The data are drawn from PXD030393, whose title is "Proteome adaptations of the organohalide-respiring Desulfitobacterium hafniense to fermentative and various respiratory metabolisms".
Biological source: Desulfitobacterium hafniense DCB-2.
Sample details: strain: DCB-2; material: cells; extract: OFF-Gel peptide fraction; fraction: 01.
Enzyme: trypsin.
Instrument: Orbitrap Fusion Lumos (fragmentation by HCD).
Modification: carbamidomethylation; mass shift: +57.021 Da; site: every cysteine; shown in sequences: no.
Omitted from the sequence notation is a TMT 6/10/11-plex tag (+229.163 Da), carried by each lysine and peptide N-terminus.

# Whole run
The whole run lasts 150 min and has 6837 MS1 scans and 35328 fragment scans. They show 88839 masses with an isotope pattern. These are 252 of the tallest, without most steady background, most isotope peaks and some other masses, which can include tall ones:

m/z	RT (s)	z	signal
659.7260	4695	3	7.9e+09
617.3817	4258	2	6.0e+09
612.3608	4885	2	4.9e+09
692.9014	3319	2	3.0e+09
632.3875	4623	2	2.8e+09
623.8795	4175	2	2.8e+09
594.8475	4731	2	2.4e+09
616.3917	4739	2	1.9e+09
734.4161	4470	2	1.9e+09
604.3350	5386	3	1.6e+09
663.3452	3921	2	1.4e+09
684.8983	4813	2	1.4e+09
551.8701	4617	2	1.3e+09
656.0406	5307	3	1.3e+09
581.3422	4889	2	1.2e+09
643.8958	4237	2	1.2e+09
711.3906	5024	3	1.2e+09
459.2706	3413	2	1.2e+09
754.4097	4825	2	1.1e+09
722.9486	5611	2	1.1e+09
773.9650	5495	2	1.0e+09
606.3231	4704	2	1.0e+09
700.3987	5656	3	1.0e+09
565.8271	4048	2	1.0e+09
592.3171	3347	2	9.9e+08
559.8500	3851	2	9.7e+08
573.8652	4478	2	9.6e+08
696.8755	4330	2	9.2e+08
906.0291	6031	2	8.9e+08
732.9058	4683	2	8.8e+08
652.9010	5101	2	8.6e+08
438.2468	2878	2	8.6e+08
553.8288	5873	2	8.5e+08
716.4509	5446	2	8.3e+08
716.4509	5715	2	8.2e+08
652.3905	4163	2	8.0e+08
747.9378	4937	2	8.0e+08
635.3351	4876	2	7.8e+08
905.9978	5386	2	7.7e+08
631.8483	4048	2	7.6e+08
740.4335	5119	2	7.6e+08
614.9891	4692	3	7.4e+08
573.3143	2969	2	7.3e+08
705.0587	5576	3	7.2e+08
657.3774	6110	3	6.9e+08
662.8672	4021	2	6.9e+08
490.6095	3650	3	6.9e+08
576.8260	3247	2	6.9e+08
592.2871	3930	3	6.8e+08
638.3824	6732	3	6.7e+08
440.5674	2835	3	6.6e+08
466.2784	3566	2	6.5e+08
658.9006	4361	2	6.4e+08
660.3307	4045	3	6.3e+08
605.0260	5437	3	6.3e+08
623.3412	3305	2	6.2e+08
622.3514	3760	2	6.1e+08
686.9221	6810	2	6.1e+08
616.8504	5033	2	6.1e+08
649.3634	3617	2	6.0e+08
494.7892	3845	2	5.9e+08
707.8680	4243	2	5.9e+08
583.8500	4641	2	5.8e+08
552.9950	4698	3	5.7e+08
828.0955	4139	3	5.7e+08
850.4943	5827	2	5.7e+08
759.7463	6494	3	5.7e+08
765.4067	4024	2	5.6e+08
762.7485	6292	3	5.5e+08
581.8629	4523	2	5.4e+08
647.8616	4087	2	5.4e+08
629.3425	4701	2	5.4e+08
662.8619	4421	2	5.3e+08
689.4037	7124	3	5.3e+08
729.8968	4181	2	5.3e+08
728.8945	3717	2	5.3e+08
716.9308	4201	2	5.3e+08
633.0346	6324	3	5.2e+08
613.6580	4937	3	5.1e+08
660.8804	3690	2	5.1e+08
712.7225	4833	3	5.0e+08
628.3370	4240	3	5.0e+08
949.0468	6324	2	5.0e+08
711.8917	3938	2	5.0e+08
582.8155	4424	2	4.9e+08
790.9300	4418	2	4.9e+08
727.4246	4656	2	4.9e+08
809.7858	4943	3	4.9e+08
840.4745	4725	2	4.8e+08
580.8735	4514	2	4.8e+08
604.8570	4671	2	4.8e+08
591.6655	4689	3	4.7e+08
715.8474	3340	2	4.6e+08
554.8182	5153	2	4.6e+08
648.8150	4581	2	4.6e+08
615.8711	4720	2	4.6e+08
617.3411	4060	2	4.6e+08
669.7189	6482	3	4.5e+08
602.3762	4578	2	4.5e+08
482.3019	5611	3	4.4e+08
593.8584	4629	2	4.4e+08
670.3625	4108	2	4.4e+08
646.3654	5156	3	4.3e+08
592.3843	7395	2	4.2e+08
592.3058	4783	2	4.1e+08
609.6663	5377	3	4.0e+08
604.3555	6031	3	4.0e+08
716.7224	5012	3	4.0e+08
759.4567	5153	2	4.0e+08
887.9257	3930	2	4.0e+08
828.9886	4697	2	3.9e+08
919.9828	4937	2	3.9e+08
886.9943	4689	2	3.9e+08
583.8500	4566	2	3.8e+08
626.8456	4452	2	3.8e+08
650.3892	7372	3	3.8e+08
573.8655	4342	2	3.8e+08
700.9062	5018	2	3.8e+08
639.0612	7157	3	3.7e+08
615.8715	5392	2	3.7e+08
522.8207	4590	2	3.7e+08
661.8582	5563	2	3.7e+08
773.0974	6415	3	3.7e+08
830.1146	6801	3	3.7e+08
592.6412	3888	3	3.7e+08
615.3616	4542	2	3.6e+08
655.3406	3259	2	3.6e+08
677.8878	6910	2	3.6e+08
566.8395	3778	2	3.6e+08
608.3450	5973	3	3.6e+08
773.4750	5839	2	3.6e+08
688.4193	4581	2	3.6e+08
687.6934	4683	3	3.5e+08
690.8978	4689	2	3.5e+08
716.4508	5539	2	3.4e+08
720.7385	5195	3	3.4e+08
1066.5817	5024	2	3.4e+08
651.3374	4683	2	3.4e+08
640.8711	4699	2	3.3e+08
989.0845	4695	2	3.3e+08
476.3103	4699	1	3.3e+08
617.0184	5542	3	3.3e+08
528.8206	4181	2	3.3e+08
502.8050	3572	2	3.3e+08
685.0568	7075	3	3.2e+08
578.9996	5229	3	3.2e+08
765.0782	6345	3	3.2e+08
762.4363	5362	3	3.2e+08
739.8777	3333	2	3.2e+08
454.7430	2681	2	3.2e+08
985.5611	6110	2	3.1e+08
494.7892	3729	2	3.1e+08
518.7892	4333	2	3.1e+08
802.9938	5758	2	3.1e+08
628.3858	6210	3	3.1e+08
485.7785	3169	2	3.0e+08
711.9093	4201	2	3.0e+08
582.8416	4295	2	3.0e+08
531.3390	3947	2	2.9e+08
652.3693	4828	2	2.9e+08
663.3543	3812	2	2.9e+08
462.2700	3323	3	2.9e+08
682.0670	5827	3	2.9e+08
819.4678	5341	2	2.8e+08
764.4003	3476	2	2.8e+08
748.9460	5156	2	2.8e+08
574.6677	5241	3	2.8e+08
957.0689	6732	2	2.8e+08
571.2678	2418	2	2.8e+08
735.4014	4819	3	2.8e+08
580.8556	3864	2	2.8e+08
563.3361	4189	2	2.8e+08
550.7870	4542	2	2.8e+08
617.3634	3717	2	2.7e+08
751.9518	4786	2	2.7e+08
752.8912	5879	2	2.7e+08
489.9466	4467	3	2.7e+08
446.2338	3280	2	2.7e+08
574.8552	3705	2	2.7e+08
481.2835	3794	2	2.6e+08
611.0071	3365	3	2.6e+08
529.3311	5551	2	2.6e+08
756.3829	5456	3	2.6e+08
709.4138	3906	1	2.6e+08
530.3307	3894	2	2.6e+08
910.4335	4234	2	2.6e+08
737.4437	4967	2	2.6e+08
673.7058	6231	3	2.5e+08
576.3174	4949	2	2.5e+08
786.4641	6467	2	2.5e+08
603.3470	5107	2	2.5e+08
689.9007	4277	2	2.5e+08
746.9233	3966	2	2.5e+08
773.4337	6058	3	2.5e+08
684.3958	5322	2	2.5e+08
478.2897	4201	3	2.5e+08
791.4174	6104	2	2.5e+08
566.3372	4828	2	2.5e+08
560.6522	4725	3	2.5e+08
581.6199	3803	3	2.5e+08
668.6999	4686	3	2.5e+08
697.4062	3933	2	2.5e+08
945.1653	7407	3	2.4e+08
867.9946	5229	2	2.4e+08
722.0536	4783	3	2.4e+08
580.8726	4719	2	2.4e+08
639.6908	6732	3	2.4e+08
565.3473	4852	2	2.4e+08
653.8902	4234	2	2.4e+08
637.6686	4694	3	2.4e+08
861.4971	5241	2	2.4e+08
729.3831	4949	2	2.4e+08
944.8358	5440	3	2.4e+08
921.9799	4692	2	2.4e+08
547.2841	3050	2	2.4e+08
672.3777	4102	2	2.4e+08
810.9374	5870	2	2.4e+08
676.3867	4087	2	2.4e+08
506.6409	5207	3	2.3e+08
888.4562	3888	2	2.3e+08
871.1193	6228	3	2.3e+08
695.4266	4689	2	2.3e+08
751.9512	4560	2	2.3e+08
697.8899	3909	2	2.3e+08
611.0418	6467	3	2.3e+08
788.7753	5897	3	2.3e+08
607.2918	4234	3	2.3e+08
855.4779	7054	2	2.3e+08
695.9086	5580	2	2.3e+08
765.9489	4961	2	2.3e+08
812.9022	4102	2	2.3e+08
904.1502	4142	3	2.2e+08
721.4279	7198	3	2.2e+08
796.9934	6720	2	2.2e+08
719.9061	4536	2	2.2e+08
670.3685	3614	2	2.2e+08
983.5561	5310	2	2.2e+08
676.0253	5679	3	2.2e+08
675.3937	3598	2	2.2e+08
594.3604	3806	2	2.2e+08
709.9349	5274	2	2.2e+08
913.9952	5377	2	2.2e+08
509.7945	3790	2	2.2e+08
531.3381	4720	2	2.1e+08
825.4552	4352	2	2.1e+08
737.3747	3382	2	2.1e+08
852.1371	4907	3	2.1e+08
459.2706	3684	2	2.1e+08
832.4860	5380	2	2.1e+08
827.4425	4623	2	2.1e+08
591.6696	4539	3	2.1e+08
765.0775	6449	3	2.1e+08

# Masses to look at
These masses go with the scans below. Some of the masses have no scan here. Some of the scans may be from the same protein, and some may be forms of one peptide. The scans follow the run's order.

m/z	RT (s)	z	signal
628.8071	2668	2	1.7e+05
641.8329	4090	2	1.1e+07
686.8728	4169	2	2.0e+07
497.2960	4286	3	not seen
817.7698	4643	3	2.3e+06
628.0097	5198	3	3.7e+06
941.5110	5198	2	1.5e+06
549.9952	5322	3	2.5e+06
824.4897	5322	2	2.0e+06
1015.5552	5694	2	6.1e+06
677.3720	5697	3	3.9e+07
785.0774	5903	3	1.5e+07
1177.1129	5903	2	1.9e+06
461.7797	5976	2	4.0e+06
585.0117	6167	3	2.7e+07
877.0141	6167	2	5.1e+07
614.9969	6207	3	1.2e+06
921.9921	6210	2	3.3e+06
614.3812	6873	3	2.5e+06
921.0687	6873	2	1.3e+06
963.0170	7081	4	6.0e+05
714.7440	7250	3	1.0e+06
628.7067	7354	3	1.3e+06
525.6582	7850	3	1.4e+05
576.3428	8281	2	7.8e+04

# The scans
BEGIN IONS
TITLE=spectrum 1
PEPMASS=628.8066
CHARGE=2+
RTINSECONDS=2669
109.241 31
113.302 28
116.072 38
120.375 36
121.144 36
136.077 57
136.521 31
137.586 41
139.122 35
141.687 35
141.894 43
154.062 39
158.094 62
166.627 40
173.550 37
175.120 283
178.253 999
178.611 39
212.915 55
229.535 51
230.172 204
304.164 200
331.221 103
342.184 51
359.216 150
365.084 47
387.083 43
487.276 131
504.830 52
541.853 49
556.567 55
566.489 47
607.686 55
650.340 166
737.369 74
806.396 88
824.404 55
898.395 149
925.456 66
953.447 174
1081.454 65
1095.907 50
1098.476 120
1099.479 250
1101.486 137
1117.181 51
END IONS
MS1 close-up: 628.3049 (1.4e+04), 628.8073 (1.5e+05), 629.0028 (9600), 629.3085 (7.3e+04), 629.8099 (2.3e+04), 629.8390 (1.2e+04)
Ions assigned: 175.120 y1; 230.172 cleaved tag; 304.164 y2; 953.447 b7; 650.340 b4; 359.216 b1; 898.395 y8; 487.276 b3; 331.221 a1; 806.396 b6-H2O; 737.369 b5; 925.456 a7; 158.094 y1-NH3; 136.077 Imm-Y; 824.404 b6
First choice: EAGYSSEER
Conf.: very strong, 99%
From: Coproporphyrinogen dehydrogenase (Dhaf_3606, B8FQT6)

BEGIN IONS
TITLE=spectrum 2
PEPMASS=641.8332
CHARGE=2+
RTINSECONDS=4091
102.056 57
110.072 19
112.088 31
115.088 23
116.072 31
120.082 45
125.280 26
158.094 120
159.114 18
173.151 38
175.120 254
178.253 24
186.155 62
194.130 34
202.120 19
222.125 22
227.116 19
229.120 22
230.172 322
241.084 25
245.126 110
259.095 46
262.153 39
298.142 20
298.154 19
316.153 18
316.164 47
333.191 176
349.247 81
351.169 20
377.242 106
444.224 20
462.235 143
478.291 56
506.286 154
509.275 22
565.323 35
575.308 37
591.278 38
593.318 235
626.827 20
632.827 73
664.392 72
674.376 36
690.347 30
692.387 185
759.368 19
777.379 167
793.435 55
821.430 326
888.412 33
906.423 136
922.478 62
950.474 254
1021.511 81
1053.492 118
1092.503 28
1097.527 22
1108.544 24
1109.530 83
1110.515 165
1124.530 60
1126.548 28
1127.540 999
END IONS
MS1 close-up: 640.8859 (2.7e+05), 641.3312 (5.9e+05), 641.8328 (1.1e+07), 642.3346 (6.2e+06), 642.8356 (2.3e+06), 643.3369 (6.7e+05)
Ions assigned: 821.430 b5; 230.172 cleaved tag; 175.120 y1; 950.474 b6; 593.318 b3; 692.387 b4; 333.191 y3; 777.379 y7; 506.286 b2; 462.235 y4; 906.423 y8; 158.094 y1-NH3; 245.126 y2-NH3; 377.242 b1; 1021.511 b7; 349.247 a1; 632.827 prec-H2O(2+); 664.392 a4; 922.478 a6; 102.056 Imm-E; 478.291 a2; 793.435 a5; 316.164 y3-NH3; 259.095 int EE; 120.082 Imm-F; 262.153 y2; 591.278 y5; 575.308 b3-H2O; 674.376 b4-H2O; 565.323 a3; 888.412 y8-H2O; 112.088 Imm-R-NH3; 690.347 y6; 241.084 int EE-H2O; 1108.544 b8; 229.120 int VE; 444.224 y4-H2O; 298.142 int ESV-H2O; 759.368 y7-H2O; 316.153 int ESV
First choice: FESVEEASR
Conf.: very strong, 99%
From: Reductive dehalogenase (Dhaf_0696, B8FVX4)

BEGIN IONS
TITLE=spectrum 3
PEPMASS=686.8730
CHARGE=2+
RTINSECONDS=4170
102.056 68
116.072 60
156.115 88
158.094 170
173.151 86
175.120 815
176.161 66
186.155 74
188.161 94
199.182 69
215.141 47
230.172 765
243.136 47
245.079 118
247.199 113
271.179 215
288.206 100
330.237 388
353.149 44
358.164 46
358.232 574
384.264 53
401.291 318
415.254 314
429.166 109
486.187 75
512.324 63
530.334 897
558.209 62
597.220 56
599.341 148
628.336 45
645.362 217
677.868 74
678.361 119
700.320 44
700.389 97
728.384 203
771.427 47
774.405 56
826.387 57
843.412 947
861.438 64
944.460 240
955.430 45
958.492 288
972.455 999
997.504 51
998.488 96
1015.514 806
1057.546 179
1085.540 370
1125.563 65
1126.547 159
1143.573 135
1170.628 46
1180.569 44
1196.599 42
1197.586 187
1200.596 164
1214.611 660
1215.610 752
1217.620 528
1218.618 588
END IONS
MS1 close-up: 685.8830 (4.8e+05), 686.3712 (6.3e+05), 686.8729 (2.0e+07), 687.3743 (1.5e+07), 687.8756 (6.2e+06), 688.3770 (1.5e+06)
Ions assigned: 972.455 b7; 843.412 b6; 530.334 y4; 175.120 y1; 1015.514 y9; 230.172 cleaved tag; 358.232 b1; 330.237 a1; 1085.540 b8; 401.291 y3; 415.254 b2; 958.492 y8; 944.460 a7; 645.362 y5; 271.179 y2-NH3; 728.384 b5; 1057.546 a8; 158.094 y1-NH3; 599.341 b4; 678.361 prec-NH3(2+); 245.079 int ED; 429.166 int PSED; 288.206 y2; 700.389 a5; 998.488 y9-NH3; 677.868 prec-H2O(2+); 102.056 Imm-E; 861.438 y7; 512.324 y4-H2O; 558.209 int PSEDE; 826.387 b6-NH3; 774.405 y6; 384.264 y3-NH3; 997.504 y9-H2O; 243.136 int EL; 215.141 int EL-CO; 358.164 int DEL; 628.336 y5-NH3; 955.430 b7-NH3
First choice: QGPSEDELLR
Conf.: very strong, 99%
From: Nitroreductase (Dhaf_1183, B8G126)

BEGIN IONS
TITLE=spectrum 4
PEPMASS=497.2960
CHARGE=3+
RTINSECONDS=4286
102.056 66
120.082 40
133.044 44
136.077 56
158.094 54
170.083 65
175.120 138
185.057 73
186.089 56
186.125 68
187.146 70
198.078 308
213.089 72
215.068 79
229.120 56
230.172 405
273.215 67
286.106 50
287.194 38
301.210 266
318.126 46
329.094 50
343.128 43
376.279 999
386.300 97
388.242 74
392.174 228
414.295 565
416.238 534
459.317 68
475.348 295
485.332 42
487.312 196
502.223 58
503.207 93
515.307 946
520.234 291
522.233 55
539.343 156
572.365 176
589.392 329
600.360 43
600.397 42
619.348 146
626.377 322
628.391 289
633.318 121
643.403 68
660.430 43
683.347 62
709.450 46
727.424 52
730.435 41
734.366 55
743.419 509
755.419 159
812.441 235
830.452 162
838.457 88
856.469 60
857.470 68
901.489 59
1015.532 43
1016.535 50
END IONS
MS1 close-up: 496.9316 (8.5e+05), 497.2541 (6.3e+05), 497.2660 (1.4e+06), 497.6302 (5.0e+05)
Ions assigned: 376.279 y1; 515.307 b3; 416.238 b2; 743.419 b5; 230.172 cleaved tag; 589.392 y3; 475.348 y2; 628.391 b4; 812.441 b6-H2O; 487.312 a3; 572.365 y3-NH3; 830.452 b6; 388.242 a2; 643.403 y4-NH3; 102.056 Imm-E; 901.489 b7; 186.089 int AN; 229.120 int EV; 158.094 int AN-CO; 1016.535 b8 iso1; 1015.532 b8; 660.430 y4; 600.397 a4; 730.435 y5-NH3; 287.194 b1
First choice: GEVIDSANVK
Conf.: very strong, 99%
From: Ig-like, group 2 (Dhaf_4447, B8FVQ0)

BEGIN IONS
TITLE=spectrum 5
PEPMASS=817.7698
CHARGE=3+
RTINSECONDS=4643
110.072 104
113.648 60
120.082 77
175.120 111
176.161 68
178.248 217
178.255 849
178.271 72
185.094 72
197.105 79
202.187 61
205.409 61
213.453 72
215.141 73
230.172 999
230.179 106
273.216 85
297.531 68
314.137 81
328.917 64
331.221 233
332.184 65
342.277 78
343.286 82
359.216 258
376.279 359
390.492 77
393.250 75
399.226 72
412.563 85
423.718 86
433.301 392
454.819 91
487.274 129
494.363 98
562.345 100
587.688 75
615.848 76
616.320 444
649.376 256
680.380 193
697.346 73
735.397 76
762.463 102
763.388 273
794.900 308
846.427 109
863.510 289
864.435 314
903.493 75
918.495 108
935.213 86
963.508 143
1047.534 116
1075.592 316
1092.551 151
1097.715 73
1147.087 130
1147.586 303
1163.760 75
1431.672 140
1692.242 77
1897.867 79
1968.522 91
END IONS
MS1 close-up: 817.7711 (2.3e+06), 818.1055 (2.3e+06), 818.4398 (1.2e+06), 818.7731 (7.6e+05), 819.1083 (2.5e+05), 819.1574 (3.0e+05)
Ions assigned: 230.172 cleaved tag; 616.320 b4; 433.301 y2; 376.279 y1; 1075.592 y8; 864.435 b6; 794.900 b13(2+); 863.510 y6; 763.388 b5; 359.216 b1; 649.376 y4; 331.221 a1; 680.380 y11(2+); 1092.551 b8; 963.508 b7; 487.274 b3; 846.427 b6-H2O; 918.495 y15(2+); 762.463 y5; 562.345 y3; 314.137 int PDT; 120.082 Imm-F; 735.397 a5; 215.141 int TL
First choice: EAGEFTVEAGRPDTLSEGK
Conf.: very strong, 99%
From: Coproporphyrinogen dehydrogenase (Dhaf_3606, B8FQT6)

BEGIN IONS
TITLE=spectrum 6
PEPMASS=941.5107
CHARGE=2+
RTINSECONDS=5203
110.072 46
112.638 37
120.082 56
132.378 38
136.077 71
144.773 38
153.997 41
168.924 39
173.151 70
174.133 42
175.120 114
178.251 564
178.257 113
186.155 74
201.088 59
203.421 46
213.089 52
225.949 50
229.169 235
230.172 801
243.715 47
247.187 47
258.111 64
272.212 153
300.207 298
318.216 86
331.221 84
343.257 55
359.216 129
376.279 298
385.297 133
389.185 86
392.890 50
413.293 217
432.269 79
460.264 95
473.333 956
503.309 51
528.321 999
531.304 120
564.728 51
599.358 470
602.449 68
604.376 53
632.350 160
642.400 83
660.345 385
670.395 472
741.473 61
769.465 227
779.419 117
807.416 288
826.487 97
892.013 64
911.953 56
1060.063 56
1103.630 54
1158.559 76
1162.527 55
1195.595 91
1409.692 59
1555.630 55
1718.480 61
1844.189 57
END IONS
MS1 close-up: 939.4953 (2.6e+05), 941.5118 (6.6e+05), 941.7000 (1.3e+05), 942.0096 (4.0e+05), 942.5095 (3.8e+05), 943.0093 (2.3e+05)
Ions assigned: 473.333 y2; 230.172 cleaved tag; 660.345 b4; 376.279 y1; 807.416 b5; 632.350 a4; 359.216 b1; 531.304 b3; 779.419 a5; 460.264 b2; 1195.595 b8; 389.185 int PYQ; 331.221 a1; 432.269 a2; 136.077 Imm-Y; 1409.692 b10; 120.082 Imm-F; 503.309 a3
First choice: ETAEFPYQVDPK
Conf.: strong, 95%
From: Reductive dehalogenase (Dhaf_0696, B8FVX4)

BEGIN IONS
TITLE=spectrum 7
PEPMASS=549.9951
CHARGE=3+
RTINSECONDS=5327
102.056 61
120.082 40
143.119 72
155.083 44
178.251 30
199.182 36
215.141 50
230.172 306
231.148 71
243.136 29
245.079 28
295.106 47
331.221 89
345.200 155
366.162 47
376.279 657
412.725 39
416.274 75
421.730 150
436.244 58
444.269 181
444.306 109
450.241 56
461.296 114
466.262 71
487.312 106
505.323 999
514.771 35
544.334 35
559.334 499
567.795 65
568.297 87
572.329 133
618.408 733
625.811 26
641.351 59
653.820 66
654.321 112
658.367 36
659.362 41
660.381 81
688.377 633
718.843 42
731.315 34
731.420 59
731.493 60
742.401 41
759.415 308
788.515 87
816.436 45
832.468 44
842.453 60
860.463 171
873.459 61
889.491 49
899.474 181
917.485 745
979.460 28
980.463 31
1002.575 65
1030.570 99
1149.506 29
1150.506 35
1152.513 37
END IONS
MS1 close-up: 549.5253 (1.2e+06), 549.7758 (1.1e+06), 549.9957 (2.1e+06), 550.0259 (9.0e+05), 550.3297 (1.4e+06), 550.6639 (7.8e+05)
Ions assigned: 505.323 y2; 917.485 b7; 618.408 y3; 376.279 y1; 688.377 b4; 559.334 b3; 759.415 b5; 230.172 cleaved tag; 899.474 b7-H2O; 860.463 b6; 444.306 b2; 487.312 y2-H2O; 1030.570 b8; 331.221 b1; 788.515 y5; 660.381 a4; 1002.575 a8; 102.056 Imm-E; 842.453 b6-H2O; 731.493 y4; 731.420 a5; 215.141 int IE-CO; 889.491 a7; 832.468 a6; 243.136 int IE; 245.079 int DE
First choice: TLDEATGIIEK
Conf.: very strong, 99%
From: Nitrite and sulphite reductase 4Fe-4S region (Dhaf_0868, B8FX45)

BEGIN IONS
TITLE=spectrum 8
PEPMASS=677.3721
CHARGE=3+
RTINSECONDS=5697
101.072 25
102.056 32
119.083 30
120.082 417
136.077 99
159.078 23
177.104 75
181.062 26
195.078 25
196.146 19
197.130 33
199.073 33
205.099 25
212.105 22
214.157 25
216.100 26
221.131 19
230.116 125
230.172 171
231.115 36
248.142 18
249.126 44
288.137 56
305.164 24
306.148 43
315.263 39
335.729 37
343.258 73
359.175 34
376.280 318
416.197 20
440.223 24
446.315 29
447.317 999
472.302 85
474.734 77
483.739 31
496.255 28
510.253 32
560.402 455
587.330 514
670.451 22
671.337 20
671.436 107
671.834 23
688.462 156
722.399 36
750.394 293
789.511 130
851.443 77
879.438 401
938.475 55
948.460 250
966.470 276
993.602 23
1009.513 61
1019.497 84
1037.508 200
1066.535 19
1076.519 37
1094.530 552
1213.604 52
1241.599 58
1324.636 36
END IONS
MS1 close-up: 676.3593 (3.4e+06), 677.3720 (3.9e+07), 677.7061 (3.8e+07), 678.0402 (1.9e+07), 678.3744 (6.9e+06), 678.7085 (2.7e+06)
Ions assigned: 447.317 y2; 1094.530 b8; 587.330 b3; 560.402 y3; 120.082 Imm-F; 879.438 b5; 376.280 y1; 750.394 b4; 966.470 b6; 948.460 b6-H2O; 1037.508 b7; 230.172 cleaved tag; 688.462 y4; 789.511 y5; 230.116 int TQ; 671.436 y4-NH3; 136.077 Imm-Y; 472.302 b2; 1019.497 b7-H2O; 851.443 a5; 177.104 int GF-CO; 343.258 b1; 1009.513 a7; 1241.599 b9; 288.137 int GFT-H2O; 938.475 a6; 1213.604 a9; 249.126 int FT; 306.148 int GFT; 315.263 a1; 1076.519 b8-H2O; 1324.636 b10-H2O; 231.115 int FT-H2O; 722.399 y11(2+); 102.056 Imm-E; 216.100 int SAG; 101.072 Imm-Q; 205.099 int GF; 993.602 y7; 159.078 int SA; 212.105 int TQ-H2O; 670.451 y4-H2O; 1066.535 a8; 221.131 int FT-CO
First choice: IEDYESAGFTQIAK
Conf.: very strong, 99%
From: Iron-sulfur cluster carrier protein (Dhaf_3049, B8G011)

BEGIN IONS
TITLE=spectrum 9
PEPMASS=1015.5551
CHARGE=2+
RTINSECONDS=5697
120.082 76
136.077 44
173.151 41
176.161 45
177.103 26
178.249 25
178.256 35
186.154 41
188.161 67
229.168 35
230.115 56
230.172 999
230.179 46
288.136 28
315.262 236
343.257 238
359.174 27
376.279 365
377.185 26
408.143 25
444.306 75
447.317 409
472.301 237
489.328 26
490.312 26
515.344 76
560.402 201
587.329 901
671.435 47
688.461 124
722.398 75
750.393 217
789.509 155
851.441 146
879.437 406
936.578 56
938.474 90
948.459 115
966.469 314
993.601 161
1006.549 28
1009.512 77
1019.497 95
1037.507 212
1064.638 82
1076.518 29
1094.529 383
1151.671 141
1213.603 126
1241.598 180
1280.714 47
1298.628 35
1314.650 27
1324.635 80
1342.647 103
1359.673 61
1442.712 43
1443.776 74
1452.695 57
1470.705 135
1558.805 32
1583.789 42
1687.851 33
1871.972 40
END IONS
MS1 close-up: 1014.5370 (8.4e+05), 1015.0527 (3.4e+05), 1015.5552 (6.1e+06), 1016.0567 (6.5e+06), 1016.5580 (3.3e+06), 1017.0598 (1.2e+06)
The same neutral mass as scan 8, at another charge and at about the same time. Recurring here: scan 8's b9, y1, y2, y3, y4, y5, y7 and y11(2+).
Ions assigned: 230.172 cleaved tag; 587.329 b3; 447.317 y2; 879.437 b5; 1094.529 b8; 376.279 y1; 966.469 b6; 343.257 b1; 472.301 b2; 315.262 a1; 750.393 b4; 1037.507 b7; 560.402 y3; 1241.598 b9; 993.601 y7; 789.509 y5; 851.441 a5; 1151.671 y9; 1470.705 b11; 1213.603 a9; 688.461 y4; 948.459 b6-H2O; 1342.647 b10; 1019.497 b7-H2O; 938.474 a6; 1064.638 y8; 1324.635 b10-H2O; 1009.512 a7; 120.082 Imm-F; 722.398 y11(2+); 444.306 a2; 1443.776 y11; 1452.695 b11-H2O; 230.115 int TQ; 936.578 y6; 671.435 y4-NH3; 1280.714 y10; 136.077 Imm-Y; 1442.712 a11; 1583.789 b12; 1687.851 y13; 1558.805 y12; 1076.518 b8-H2O; 1006.549 prec-H2O(2+); 1314.650 a10; 359.174 int FTQ-H2O; 377.185 int FTQ; 408.143 int EDY
First choice: IEDYESAGFTQIAK
Conf.: very strong, 99%
From: Iron-sulfur cluster carrier protein (Dhaf_3049, B8G011)

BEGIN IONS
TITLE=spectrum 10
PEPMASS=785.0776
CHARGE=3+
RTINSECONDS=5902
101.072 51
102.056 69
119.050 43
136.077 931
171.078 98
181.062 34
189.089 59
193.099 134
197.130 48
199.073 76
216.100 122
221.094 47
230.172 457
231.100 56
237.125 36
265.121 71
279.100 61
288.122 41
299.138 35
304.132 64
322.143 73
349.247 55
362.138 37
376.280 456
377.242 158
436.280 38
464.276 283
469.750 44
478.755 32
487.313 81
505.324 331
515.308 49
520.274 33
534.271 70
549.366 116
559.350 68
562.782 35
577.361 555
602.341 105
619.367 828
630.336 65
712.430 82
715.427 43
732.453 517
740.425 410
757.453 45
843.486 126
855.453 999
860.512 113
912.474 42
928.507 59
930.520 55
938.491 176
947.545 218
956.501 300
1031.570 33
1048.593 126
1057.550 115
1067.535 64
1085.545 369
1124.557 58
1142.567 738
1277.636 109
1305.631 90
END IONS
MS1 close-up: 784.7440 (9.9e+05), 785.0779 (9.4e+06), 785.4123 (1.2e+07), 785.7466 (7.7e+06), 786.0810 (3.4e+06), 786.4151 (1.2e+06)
Ions assigned: 855.453 b5; 136.077 Imm-Y; 619.367 y3; 1142.567 b8; 577.361 b3; 732.453 y4; 230.172 cleaved tag; 376.280 y1; 740.425 b4; 1085.545 b7; 505.324 y2; 956.501 b6; 464.276 b2; 947.545 y6; 938.491 b6-H2O; 377.242 b1; 193.099 int GY-CO; 1048.593 y7; 843.486 y5-NH3; 216.100 int SQ; 549.366 a3; 1057.550 a7; 860.512 y5; 1277.636 a9; 602.341 y3-NH3; 171.078 int TS-H2O; 1305.631 b9; 712.430 a4; 487.313 y2-H2O; 322.143 int GYT; 265.121 int YT; 102.056 Imm-E; 559.350 b3-H2O; 1067.535 b7-H2O; 304.132 int GYT-H2O; 279.100 int YD; 928.507 a6; 189.089 int TS; 1124.557 b8-H2O; 231.100 int TE; 930.520 y6-NH3; 349.247 a1; 101.072 Imm-Q; 221.094 int GY; 715.427 y4-NH3; 288.122 int TEG; 436.280 a2; 237.125 int YT-CO; 1031.570 y7-NH3
First choice: FSLYDTEGYTSQLNEK
Conf.: very strong, 99%
From: Nitrite and sulphite reductase 4Fe-4S region (Dhaf_0868, B8FX45)

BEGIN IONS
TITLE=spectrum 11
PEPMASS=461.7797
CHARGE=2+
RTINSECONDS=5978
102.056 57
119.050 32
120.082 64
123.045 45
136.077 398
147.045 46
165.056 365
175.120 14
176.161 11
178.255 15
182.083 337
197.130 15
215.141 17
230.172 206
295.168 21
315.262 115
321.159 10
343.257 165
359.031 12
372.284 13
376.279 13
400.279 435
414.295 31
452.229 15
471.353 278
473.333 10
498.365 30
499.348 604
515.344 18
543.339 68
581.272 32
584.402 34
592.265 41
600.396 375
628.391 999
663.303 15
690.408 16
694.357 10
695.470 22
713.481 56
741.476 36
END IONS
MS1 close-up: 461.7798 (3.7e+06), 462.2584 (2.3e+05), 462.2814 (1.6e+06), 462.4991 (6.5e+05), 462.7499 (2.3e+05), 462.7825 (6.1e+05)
Ions assigned: nothing assigned
First choice: no peptide assigned

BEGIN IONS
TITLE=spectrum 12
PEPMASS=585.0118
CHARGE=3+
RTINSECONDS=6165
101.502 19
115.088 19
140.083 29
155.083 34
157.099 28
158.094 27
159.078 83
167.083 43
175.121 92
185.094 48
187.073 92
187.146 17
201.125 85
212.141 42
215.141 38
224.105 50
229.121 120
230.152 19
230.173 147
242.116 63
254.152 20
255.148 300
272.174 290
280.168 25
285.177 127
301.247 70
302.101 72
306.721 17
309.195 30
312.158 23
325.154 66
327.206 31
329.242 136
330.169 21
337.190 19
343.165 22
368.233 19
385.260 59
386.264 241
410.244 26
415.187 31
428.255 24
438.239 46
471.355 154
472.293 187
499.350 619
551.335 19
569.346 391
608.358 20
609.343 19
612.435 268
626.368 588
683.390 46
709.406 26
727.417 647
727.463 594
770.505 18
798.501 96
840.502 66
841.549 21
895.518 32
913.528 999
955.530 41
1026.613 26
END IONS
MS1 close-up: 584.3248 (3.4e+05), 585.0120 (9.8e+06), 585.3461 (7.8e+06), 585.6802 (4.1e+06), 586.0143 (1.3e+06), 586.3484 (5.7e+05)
Ions assigned: 913.528 b7; 727.417 y7; 499.350 b3; 727.463 b5; 626.368 y6; 569.346 y5; 255.148 y2-NH3; 272.174 y2; 612.435 b4; 386.264 b2; 472.293 y4; 471.355 a3; 230.173 cleaved tag; 329.242 b1; 285.177 y5(2+); 229.121 int LD; 798.501 b6; 175.121 y1; 187.073 int DA; 201.125 int SI; 159.078 int TG; 302.101 int DAD; 301.247 a1; 840.502 y8; 242.116 int GPS; 385.260 y3; 224.105 int GPS-H2O; 185.094 int PS; 167.083 int PS-H2O; 955.530 y9; 215.141 int IT; 155.083 int GP; 895.518 b7-H2O; 415.187 int LDAD; 157.099 int PS-CO; 158.094 y1-NH3; 709.406 y7-H2O; 1026.613 b8; 312.158 int DIT-H2O; 343.165 int TGPS; 330.169 int DIT; 608.358 y6-H2O; 609.343 y6-NH3; 368.233 y3-NH3; 551.335 y5-H2O; 770.505 a6; 187.146 int IT-CO
First choice: VGILDADITGPSIPR
Conf.: very strong, 99%
From: Iron-sulfur cluster carrier protein (Dhaf_3049, B8G011)

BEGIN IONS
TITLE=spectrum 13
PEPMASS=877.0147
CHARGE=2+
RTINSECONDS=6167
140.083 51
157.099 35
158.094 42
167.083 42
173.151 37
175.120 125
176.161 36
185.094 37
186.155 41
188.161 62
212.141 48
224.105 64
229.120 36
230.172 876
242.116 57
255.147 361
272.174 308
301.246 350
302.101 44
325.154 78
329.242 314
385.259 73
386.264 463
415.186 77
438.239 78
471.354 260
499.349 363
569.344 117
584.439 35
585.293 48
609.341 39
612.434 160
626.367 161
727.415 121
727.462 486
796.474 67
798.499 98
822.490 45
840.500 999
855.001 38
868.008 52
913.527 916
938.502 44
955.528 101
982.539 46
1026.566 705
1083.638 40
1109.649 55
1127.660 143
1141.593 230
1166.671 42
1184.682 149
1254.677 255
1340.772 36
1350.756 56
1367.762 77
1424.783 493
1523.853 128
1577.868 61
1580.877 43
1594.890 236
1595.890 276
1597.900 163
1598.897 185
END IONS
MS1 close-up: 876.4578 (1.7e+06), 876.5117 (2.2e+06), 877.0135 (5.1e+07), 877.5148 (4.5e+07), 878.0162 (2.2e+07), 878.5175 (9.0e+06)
Same neutral mass as scan 12, in a different charge state and at about the same time. Recurring here: that scan's y1, y2, y3, y5, y6, y7, y8 and y9.
Ions assigned: 840.500 y8; 913.527 b7; 230.172 cleaved tag; 1026.566 y10; 1424.783 y14; 727.462 b5; 386.264 b2; 499.349 b3; 255.147 y2-NH3; 301.246 a1; 329.242 b1; 272.174 y2; 471.354 a3; 1254.677 y12; 1141.593 y11; 626.367 y6; 612.434 b4; 1184.682 b10; 1127.660 b9; 175.120 y1; 727.415 y7; 569.344 y5; 955.528 y9; 798.499 b6; 1367.762 y13; 415.186 int LDAD; 385.259 y3; 224.105 int GPS-H2O; 242.116 int GPS; 1350.756 b12-H2O; 1109.649 b9-H2O; 868.008 prec-H2O(2+); 822.490 y8-H2O; 302.101 int DAD; 938.502 y9-NH3; 1166.671 b10-H2O; 158.094 y1-NH3; 167.083 int PS-H2O; 609.341 y6-NH3; 185.094 int PS; 229.120 int LD; 157.099 int PS-CO; 584.439 a4
First choice: VGILDADITGPSIPR
Conf.: very strong, 99%
From: Iron-sulfur cluster carrier protein (Dhaf_3049, B8G011)

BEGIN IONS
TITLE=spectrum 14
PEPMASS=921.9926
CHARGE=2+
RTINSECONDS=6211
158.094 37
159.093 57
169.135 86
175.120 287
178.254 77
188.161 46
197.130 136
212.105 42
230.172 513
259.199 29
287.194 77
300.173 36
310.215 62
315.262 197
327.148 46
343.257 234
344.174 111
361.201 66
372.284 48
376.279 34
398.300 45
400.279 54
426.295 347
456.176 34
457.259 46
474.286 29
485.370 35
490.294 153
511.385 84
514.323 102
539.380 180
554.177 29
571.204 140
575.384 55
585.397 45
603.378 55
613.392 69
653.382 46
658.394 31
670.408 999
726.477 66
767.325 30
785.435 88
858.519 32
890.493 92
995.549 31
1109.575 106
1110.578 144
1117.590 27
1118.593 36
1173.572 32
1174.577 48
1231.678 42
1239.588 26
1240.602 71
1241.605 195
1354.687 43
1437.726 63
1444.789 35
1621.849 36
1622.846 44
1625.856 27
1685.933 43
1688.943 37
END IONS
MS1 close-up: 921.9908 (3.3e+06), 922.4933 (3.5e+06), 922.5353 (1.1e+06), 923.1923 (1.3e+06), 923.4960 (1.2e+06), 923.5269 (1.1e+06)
Ions assigned: 670.408 y5; 230.172 cleaved tag; 426.295 b2-CH4SO; 175.120 y1; 343.257 b1; 315.262 a1; 539.380 b3-CH4SO; 490.294 b2; 1110.578 b8-CH4SO iso1; 571.204 int PNEDD; 197.130 int PV; 344.174 y2-NH3; 1109.575 b8-CH4SO; 785.435 y6; 169.135 int PV-CO; 1240.602 y10; 361.201 y2; 310.215 int PVI; 159.093 Imm-W; 575.384 a3; 603.378 b3; 653.382 y5-NH3; 457.259 y3-NH3; 212.105 int PN; 158.094 y1-NH3; 300.173 int IW; 456.176 int PNED; 1173.572 b8; 474.286 y3
First choice: LM[Oxidation]IPNEDDPVIWR
Conf.: very strong, 99%
From: Iron-sulfur cluster carrier protein (Dhaf_3049, B8G011)

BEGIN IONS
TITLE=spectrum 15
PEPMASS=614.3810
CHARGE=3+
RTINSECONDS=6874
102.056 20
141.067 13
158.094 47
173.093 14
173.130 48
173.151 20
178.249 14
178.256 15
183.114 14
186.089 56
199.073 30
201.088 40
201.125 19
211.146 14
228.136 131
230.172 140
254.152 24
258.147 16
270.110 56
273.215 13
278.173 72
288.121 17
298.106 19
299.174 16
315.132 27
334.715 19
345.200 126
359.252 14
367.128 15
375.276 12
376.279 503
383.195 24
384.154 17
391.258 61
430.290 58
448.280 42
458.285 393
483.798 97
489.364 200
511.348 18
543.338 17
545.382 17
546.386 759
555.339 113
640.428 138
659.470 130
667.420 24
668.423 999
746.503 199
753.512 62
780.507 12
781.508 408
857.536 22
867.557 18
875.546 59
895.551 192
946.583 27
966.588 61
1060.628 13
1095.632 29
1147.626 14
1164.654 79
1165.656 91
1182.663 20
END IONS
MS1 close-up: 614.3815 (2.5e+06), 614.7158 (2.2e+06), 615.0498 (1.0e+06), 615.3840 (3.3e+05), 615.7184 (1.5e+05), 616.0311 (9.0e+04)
Ions assigned: 668.423 b4; 546.386 y3; 376.279 y1; 781.508 b5; 458.285 b2; 489.364 y2; 746.503 y5; 895.551 b6; 230.172 cleaved tag; 640.428 a4; 228.136 int LN; 659.470 y4; 345.200 b1; 555.339 b3; 1165.656 b9-H2O iso1; 1164.654 b9-H2O; 753.512 a5; 966.588 b7; 875.546 y6; 430.290 a2; 186.089 int NA; 270.110 int AES-H2O; 173.130 int SL-CO; 158.094 int NA-CO; 201.088 int AE; 1095.632 b8; 315.132 int NAE; 946.583 y7; 857.536 y6-H2O; 102.056 Imm-E; 1182.663 b9; 201.125 int SL; 867.557 a6; 288.121 int AES; 258.147 int SLG; 299.174 int LNA; 183.114 int SL-H2O; 173.093 int AE-CO; 211.146 int LP; 359.252 y1-NH3; 1060.628 y8
First choice: DLPLLNAESLGIK
Conf.: very strong, 99%
From: Reductive dehalogenase (Dhaf_0696, B8FVX4)

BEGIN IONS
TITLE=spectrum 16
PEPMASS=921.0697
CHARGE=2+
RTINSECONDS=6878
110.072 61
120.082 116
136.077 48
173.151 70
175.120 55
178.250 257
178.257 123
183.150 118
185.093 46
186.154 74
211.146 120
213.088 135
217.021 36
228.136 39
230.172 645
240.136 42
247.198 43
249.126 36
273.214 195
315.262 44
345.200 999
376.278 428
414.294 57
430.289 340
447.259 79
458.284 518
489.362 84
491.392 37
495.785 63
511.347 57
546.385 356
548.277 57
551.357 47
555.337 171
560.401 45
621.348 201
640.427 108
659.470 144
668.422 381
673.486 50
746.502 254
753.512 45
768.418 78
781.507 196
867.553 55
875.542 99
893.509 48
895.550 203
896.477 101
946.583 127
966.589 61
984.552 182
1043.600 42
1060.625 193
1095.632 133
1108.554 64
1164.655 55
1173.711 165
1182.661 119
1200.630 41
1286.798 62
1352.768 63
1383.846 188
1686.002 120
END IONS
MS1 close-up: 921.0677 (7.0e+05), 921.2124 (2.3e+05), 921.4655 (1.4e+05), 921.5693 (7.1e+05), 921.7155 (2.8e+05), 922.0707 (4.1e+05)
The same neutral mass as scan 15, at another charge and at about the same time. The peaks in common include scan 15's y1, y2, y3, y4, y5, y6, y7 and y8.
Ions assigned: 345.200 b1; 230.172 cleaved tag; 458.284 b2; 376.278 y1; 668.422 b4; 546.385 y3; 430.289 a2; 746.502 y5; 895.550 b6; 781.507 b5; 1060.625 y8; 1383.846 y11; 555.337 b3; 1173.711 y9; 659.470 y4; 1095.632 b8; 946.583 y7; 211.146 int LP; 1182.661 b9; 183.150 int LP-CO; 640.427 a4; 875.542 y6; 489.362 y2; 1352.768 b11; 1286.798 y10; 966.589 b7; 867.553 a6; 1164.655 b9-H2O; 753.512 a5; 1043.600 y8-NH3; 228.136 int LN
First choice: DLPLLNAESLGIK
Conf.: very strong, 99%
From: Reductive dehalogenase (Dhaf_0696, B8FVX4)

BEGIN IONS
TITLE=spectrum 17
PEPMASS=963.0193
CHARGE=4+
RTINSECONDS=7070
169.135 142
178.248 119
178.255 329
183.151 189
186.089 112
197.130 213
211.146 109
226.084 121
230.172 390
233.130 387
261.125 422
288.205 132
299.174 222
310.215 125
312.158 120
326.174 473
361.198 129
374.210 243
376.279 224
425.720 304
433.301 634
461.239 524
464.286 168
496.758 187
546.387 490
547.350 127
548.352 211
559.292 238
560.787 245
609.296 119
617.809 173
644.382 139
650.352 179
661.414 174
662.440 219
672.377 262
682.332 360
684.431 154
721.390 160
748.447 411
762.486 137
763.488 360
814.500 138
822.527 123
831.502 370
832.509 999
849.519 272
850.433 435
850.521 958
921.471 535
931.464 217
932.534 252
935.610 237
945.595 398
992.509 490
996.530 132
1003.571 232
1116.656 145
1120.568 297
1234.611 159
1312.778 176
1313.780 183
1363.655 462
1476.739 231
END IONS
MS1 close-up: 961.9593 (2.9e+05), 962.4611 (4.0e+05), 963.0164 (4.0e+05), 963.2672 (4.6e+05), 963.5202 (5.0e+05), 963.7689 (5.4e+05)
Ions assigned: 433.301 y2; 921.471 b7; 461.239 b7(2+); 546.387 y3; 992.509 b8; 326.174 int PID; 1363.655 b11; 850.433 b6; 261.125 int PY; 748.447 y5; 230.172 cleaved tag; 233.130 int PY-CO; 682.332 b11(2+); 425.720 b6(2+); 1120.568 b9; 672.377 int PYLGQL; 932.534 y7-CH4SO; 560.787 b9(2+); 374.210 int IPY; 559.292 int PYLGQ; 1003.571 y8-CH4SO; 1476.739 b12; 376.279 y1; 299.174 int LGQ; 197.130 int PV; 183.151 int IP-CO; 496.758 b8(2+); 1313.780 y11-CH4SO iso1; 650.352 b4; 1312.778 y11-CH4SO; 661.414 y4; 617.809 b10(2+); 464.286 b2; 721.390 b5; 1234.611 b10; 1116.656 y9-CH4SO; 169.135 int PV-CO; 644.382 y4-NH3; 996.530 y7; 361.198 b5(2+); 310.215 int PVL; 312.158 int DPV; 609.296 b10-NH3(2+); 186.089 int GQ; 211.146 int IP
First choice: PHGEAEAAQNEIPYLGQLPIDPVLATM[Oxidation]SDLGK
Conf.: strong, 90%
From: Iron-sulfur cluster carrier protein (Dhaf_3049, B8G011)

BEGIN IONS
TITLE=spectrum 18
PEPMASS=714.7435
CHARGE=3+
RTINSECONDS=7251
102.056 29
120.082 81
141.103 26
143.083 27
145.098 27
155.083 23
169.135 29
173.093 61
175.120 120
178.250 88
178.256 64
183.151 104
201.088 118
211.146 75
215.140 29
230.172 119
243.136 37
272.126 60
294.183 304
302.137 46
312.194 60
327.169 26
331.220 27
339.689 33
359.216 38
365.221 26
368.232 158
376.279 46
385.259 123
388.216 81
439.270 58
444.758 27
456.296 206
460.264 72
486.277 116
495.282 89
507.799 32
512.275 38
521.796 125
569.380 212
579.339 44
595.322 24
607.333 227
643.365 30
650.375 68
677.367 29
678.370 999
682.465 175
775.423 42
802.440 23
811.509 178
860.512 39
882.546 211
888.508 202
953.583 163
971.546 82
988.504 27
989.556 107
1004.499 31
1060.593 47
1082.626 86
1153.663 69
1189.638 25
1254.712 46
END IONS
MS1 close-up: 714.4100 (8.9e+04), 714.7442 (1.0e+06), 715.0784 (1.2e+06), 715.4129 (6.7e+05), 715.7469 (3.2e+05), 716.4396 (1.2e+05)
Ions assigned: 678.370 b4; 294.183 int PLT-H2O; 607.333 b3; 569.380 y5; 882.546 y8; 456.296 y4; 888.508 b6; 811.509 y7; 682.465 y6; 953.583 y9; 368.232 y3-NH3; 385.259 y3; 175.120 y1; 230.172 cleaved tag; 201.088 int AE; 989.556 b7; 183.151 int PL-CO; 1082.626 y10; 971.546 b7-H2O; 120.082 Imm-F; 211.146 int PL; 460.264 b2; 1153.663 y11; 650.375 a4; 173.093 int TA; 272.126 int AEA; 312.194 int PLT; 439.270 y4-NH3; 1060.593 b8; 302.137 int TAE; 1254.712 y12; 579.339 a3; 775.423 b5; 860.512 a6; 359.216 b1; 512.275 int PLTAE; 243.136 int EI; 102.056 Imm-E; 215.140 int LT; 331.220 a1; 145.098 int TA-CO; 143.083 int AA; 1189.638 b9; 155.083 int TA-H2O
First choice: ETFAPLTAEAAEIIAPIR
Conf.: very strong, 99%
From: Reductive dehalogenase (Dhaf_0696, B8FVX4)

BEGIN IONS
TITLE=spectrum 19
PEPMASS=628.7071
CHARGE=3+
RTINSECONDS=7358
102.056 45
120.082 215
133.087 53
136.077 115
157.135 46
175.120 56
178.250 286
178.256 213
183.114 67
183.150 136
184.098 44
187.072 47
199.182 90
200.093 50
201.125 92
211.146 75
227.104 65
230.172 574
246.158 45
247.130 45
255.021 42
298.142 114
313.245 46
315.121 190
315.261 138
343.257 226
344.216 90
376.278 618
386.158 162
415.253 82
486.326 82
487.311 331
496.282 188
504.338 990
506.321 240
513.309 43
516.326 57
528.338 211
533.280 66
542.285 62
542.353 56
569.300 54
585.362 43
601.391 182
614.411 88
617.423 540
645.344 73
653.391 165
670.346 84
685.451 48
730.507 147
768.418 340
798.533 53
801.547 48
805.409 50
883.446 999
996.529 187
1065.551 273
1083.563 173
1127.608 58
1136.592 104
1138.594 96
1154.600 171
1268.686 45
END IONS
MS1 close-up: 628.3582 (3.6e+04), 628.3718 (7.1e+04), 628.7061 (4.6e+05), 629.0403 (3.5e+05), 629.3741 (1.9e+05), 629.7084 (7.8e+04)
Ions assigned: 883.446 b5; 504.338 y2; 376.278 y1; 230.172 cleaved tag; 617.423 y3; 768.418 b4; 487.311 y2-NH3; 1065.551 b7-H2O; 506.321 b2; 343.257 b1; 120.082 Imm-F; 996.529 b6; 1083.563 b7; 1154.600 b8; 653.391 b3; 730.507 y4; 315.261 a1; 136.077 Imm-Y; 1136.592 b8-H2O; 201.125 int LS; 486.326 y2-H2O; 183.114 int LS-H2O; 801.547 y5
First choice: IYFDDLSALIQK
Conf.: very strong, 99%
From: Ig-like, group 2 (Dhaf_4447, B8FVQ0)

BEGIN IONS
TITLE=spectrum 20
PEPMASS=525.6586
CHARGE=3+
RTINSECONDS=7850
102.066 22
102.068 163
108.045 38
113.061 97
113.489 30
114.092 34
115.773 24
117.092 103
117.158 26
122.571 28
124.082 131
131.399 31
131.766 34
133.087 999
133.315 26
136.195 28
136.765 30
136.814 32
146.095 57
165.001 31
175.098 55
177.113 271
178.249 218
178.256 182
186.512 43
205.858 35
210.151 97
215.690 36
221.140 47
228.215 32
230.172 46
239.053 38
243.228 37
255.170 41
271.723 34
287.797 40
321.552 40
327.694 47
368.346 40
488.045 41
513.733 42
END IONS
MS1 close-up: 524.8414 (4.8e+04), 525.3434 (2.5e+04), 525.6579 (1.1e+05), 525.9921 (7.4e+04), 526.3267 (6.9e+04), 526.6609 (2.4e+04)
Ions assigned: nothing assigned
First choice: not identified

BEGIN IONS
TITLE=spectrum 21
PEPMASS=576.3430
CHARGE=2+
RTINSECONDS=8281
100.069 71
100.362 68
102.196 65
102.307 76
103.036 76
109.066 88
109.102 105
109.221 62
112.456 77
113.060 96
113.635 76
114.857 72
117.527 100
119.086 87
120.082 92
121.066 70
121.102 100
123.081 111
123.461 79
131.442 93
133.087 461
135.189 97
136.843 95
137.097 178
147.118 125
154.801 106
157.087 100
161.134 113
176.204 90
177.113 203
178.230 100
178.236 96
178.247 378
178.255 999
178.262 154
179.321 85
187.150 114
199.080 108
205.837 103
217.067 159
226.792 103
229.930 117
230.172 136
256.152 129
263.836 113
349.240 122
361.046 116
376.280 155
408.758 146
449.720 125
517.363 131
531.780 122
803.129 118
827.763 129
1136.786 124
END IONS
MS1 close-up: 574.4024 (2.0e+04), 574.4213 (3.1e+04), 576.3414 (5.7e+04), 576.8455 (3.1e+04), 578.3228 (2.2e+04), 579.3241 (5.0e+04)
Ions assigned: nothing assigned
First choice: no peptide assigned

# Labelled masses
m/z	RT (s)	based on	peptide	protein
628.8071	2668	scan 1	EAGYSSEER	Coproporphyrinogen dehydrogenase (B8FQT6)
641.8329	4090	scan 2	FESVEEASR	Reductive dehalogenase (B8FVX4)
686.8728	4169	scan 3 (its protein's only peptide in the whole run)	QGPSEDELLR	Nitroreductase (B8G126) (rests on one peptide)
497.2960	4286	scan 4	GEVIDSANVK	Ig-like, group 2 (B8FVQ0)
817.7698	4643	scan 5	EAGEFTVEAGRPDTLSEGK	Coproporphyrinogen dehydrogenase (B8FQT6)
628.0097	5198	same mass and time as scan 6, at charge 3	ETAEFPYQVDPK	Reductive dehalogenase (B8FVX4)
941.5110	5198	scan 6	ETAEFPYQVDPK	Reductive dehalogenase (B8FVX4)
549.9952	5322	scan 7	TLDEATGIIEK	Nitrite and sulphite reductase 4Fe-4S region (B8FX45)
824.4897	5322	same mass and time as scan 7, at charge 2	TLDEATGIIEK	Nitrite and sulphite reductase 4Fe-4S region (B8FX45)
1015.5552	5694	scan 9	IEDYESAGFTQIAK	Iron-sulfur cluster carrier protein (B8G011)
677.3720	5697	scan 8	IEDYESAGFTQIAK	Iron-sulfur cluster carrier protein (B8G011)
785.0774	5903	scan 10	FSLYDTEGYTSQLNEK	Nitrite and sulphite reductase 4Fe-4S region (B8FX45)
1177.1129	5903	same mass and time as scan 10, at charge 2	FSLYDTEGYTSQLNEK	Nitrite and sulphite reductase 4Fe-4S region (B8FX45)
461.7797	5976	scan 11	unknown	-
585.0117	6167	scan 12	VGILDADITGPSIPR	Iron-sulfur cluster carrier protein (B8G011)
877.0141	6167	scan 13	VGILDADITGPSIPR	Iron-sulfur cluster carrier protein (B8G011)
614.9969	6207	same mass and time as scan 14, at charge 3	LM[Oxidation]IPNEDDPVIWR	Iron-sulfur cluster carrier protein (B8G011)
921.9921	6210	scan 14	LM[Oxidation]IPNEDDPVIWR	Iron-sulfur cluster carrier protein (B8G011)
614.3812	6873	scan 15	DLPLLNAESLGIK	Reductive dehalogenase (B8FVX4)
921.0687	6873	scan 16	DLPLLNAESLGIK	Reductive dehalogenase (B8FVX4)
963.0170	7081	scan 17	PHGEAEAAQNEIPYLGQLPIDPVLATM[Oxidation]SDLGK	Iron-sulfur cluster carrier protein (B8G011)
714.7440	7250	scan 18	ETFAPLTAEAAEIIAPIR	Reductive dehalogenase (B8FVX4)
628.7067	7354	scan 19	IYFDDLSALIQK	Ig-like, group 2 (B8FVQ0)
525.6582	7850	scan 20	unknown	-
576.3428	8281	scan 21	unknown	-

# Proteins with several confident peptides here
- Scans 1 and 5: 2 peptides of Coproporphyrinogen dehydrogenase (Dhaf_3606, B8FQT6). These scans cover residues 144-152 and 279-297 of its 518 residues.
- Scans 2, 6, 15, 16 and 18: 4 peptides of Reductive dehalogenase (Dhaf_0696, B8FVX4). These scans cover residues 31-60, 103-115 and 220-228 of its 550 residues.
- Scans 4 and 19: 2 peptides of Ig-like, group 2 (Dhaf_4447, B8FVQ0). These scans cover residues 658-667 and 714-725 of its 913 residues.
- Scans 7 and 10: 2 peptides of Nitrite and sulphite reductase 4Fe-4S region (Dhaf_0868, B8FX45). These scans cover residues 228-243 and 309-319 of its 352 residues.
- Scans 8, 9, 12, 13, 14 and 17: 4 peptides of Iron-sulfur cluster carrier protein (Dhaf_3049, B8G011). These scans cover residues 68-82, 113-125 and 225-270 of its 281 residues.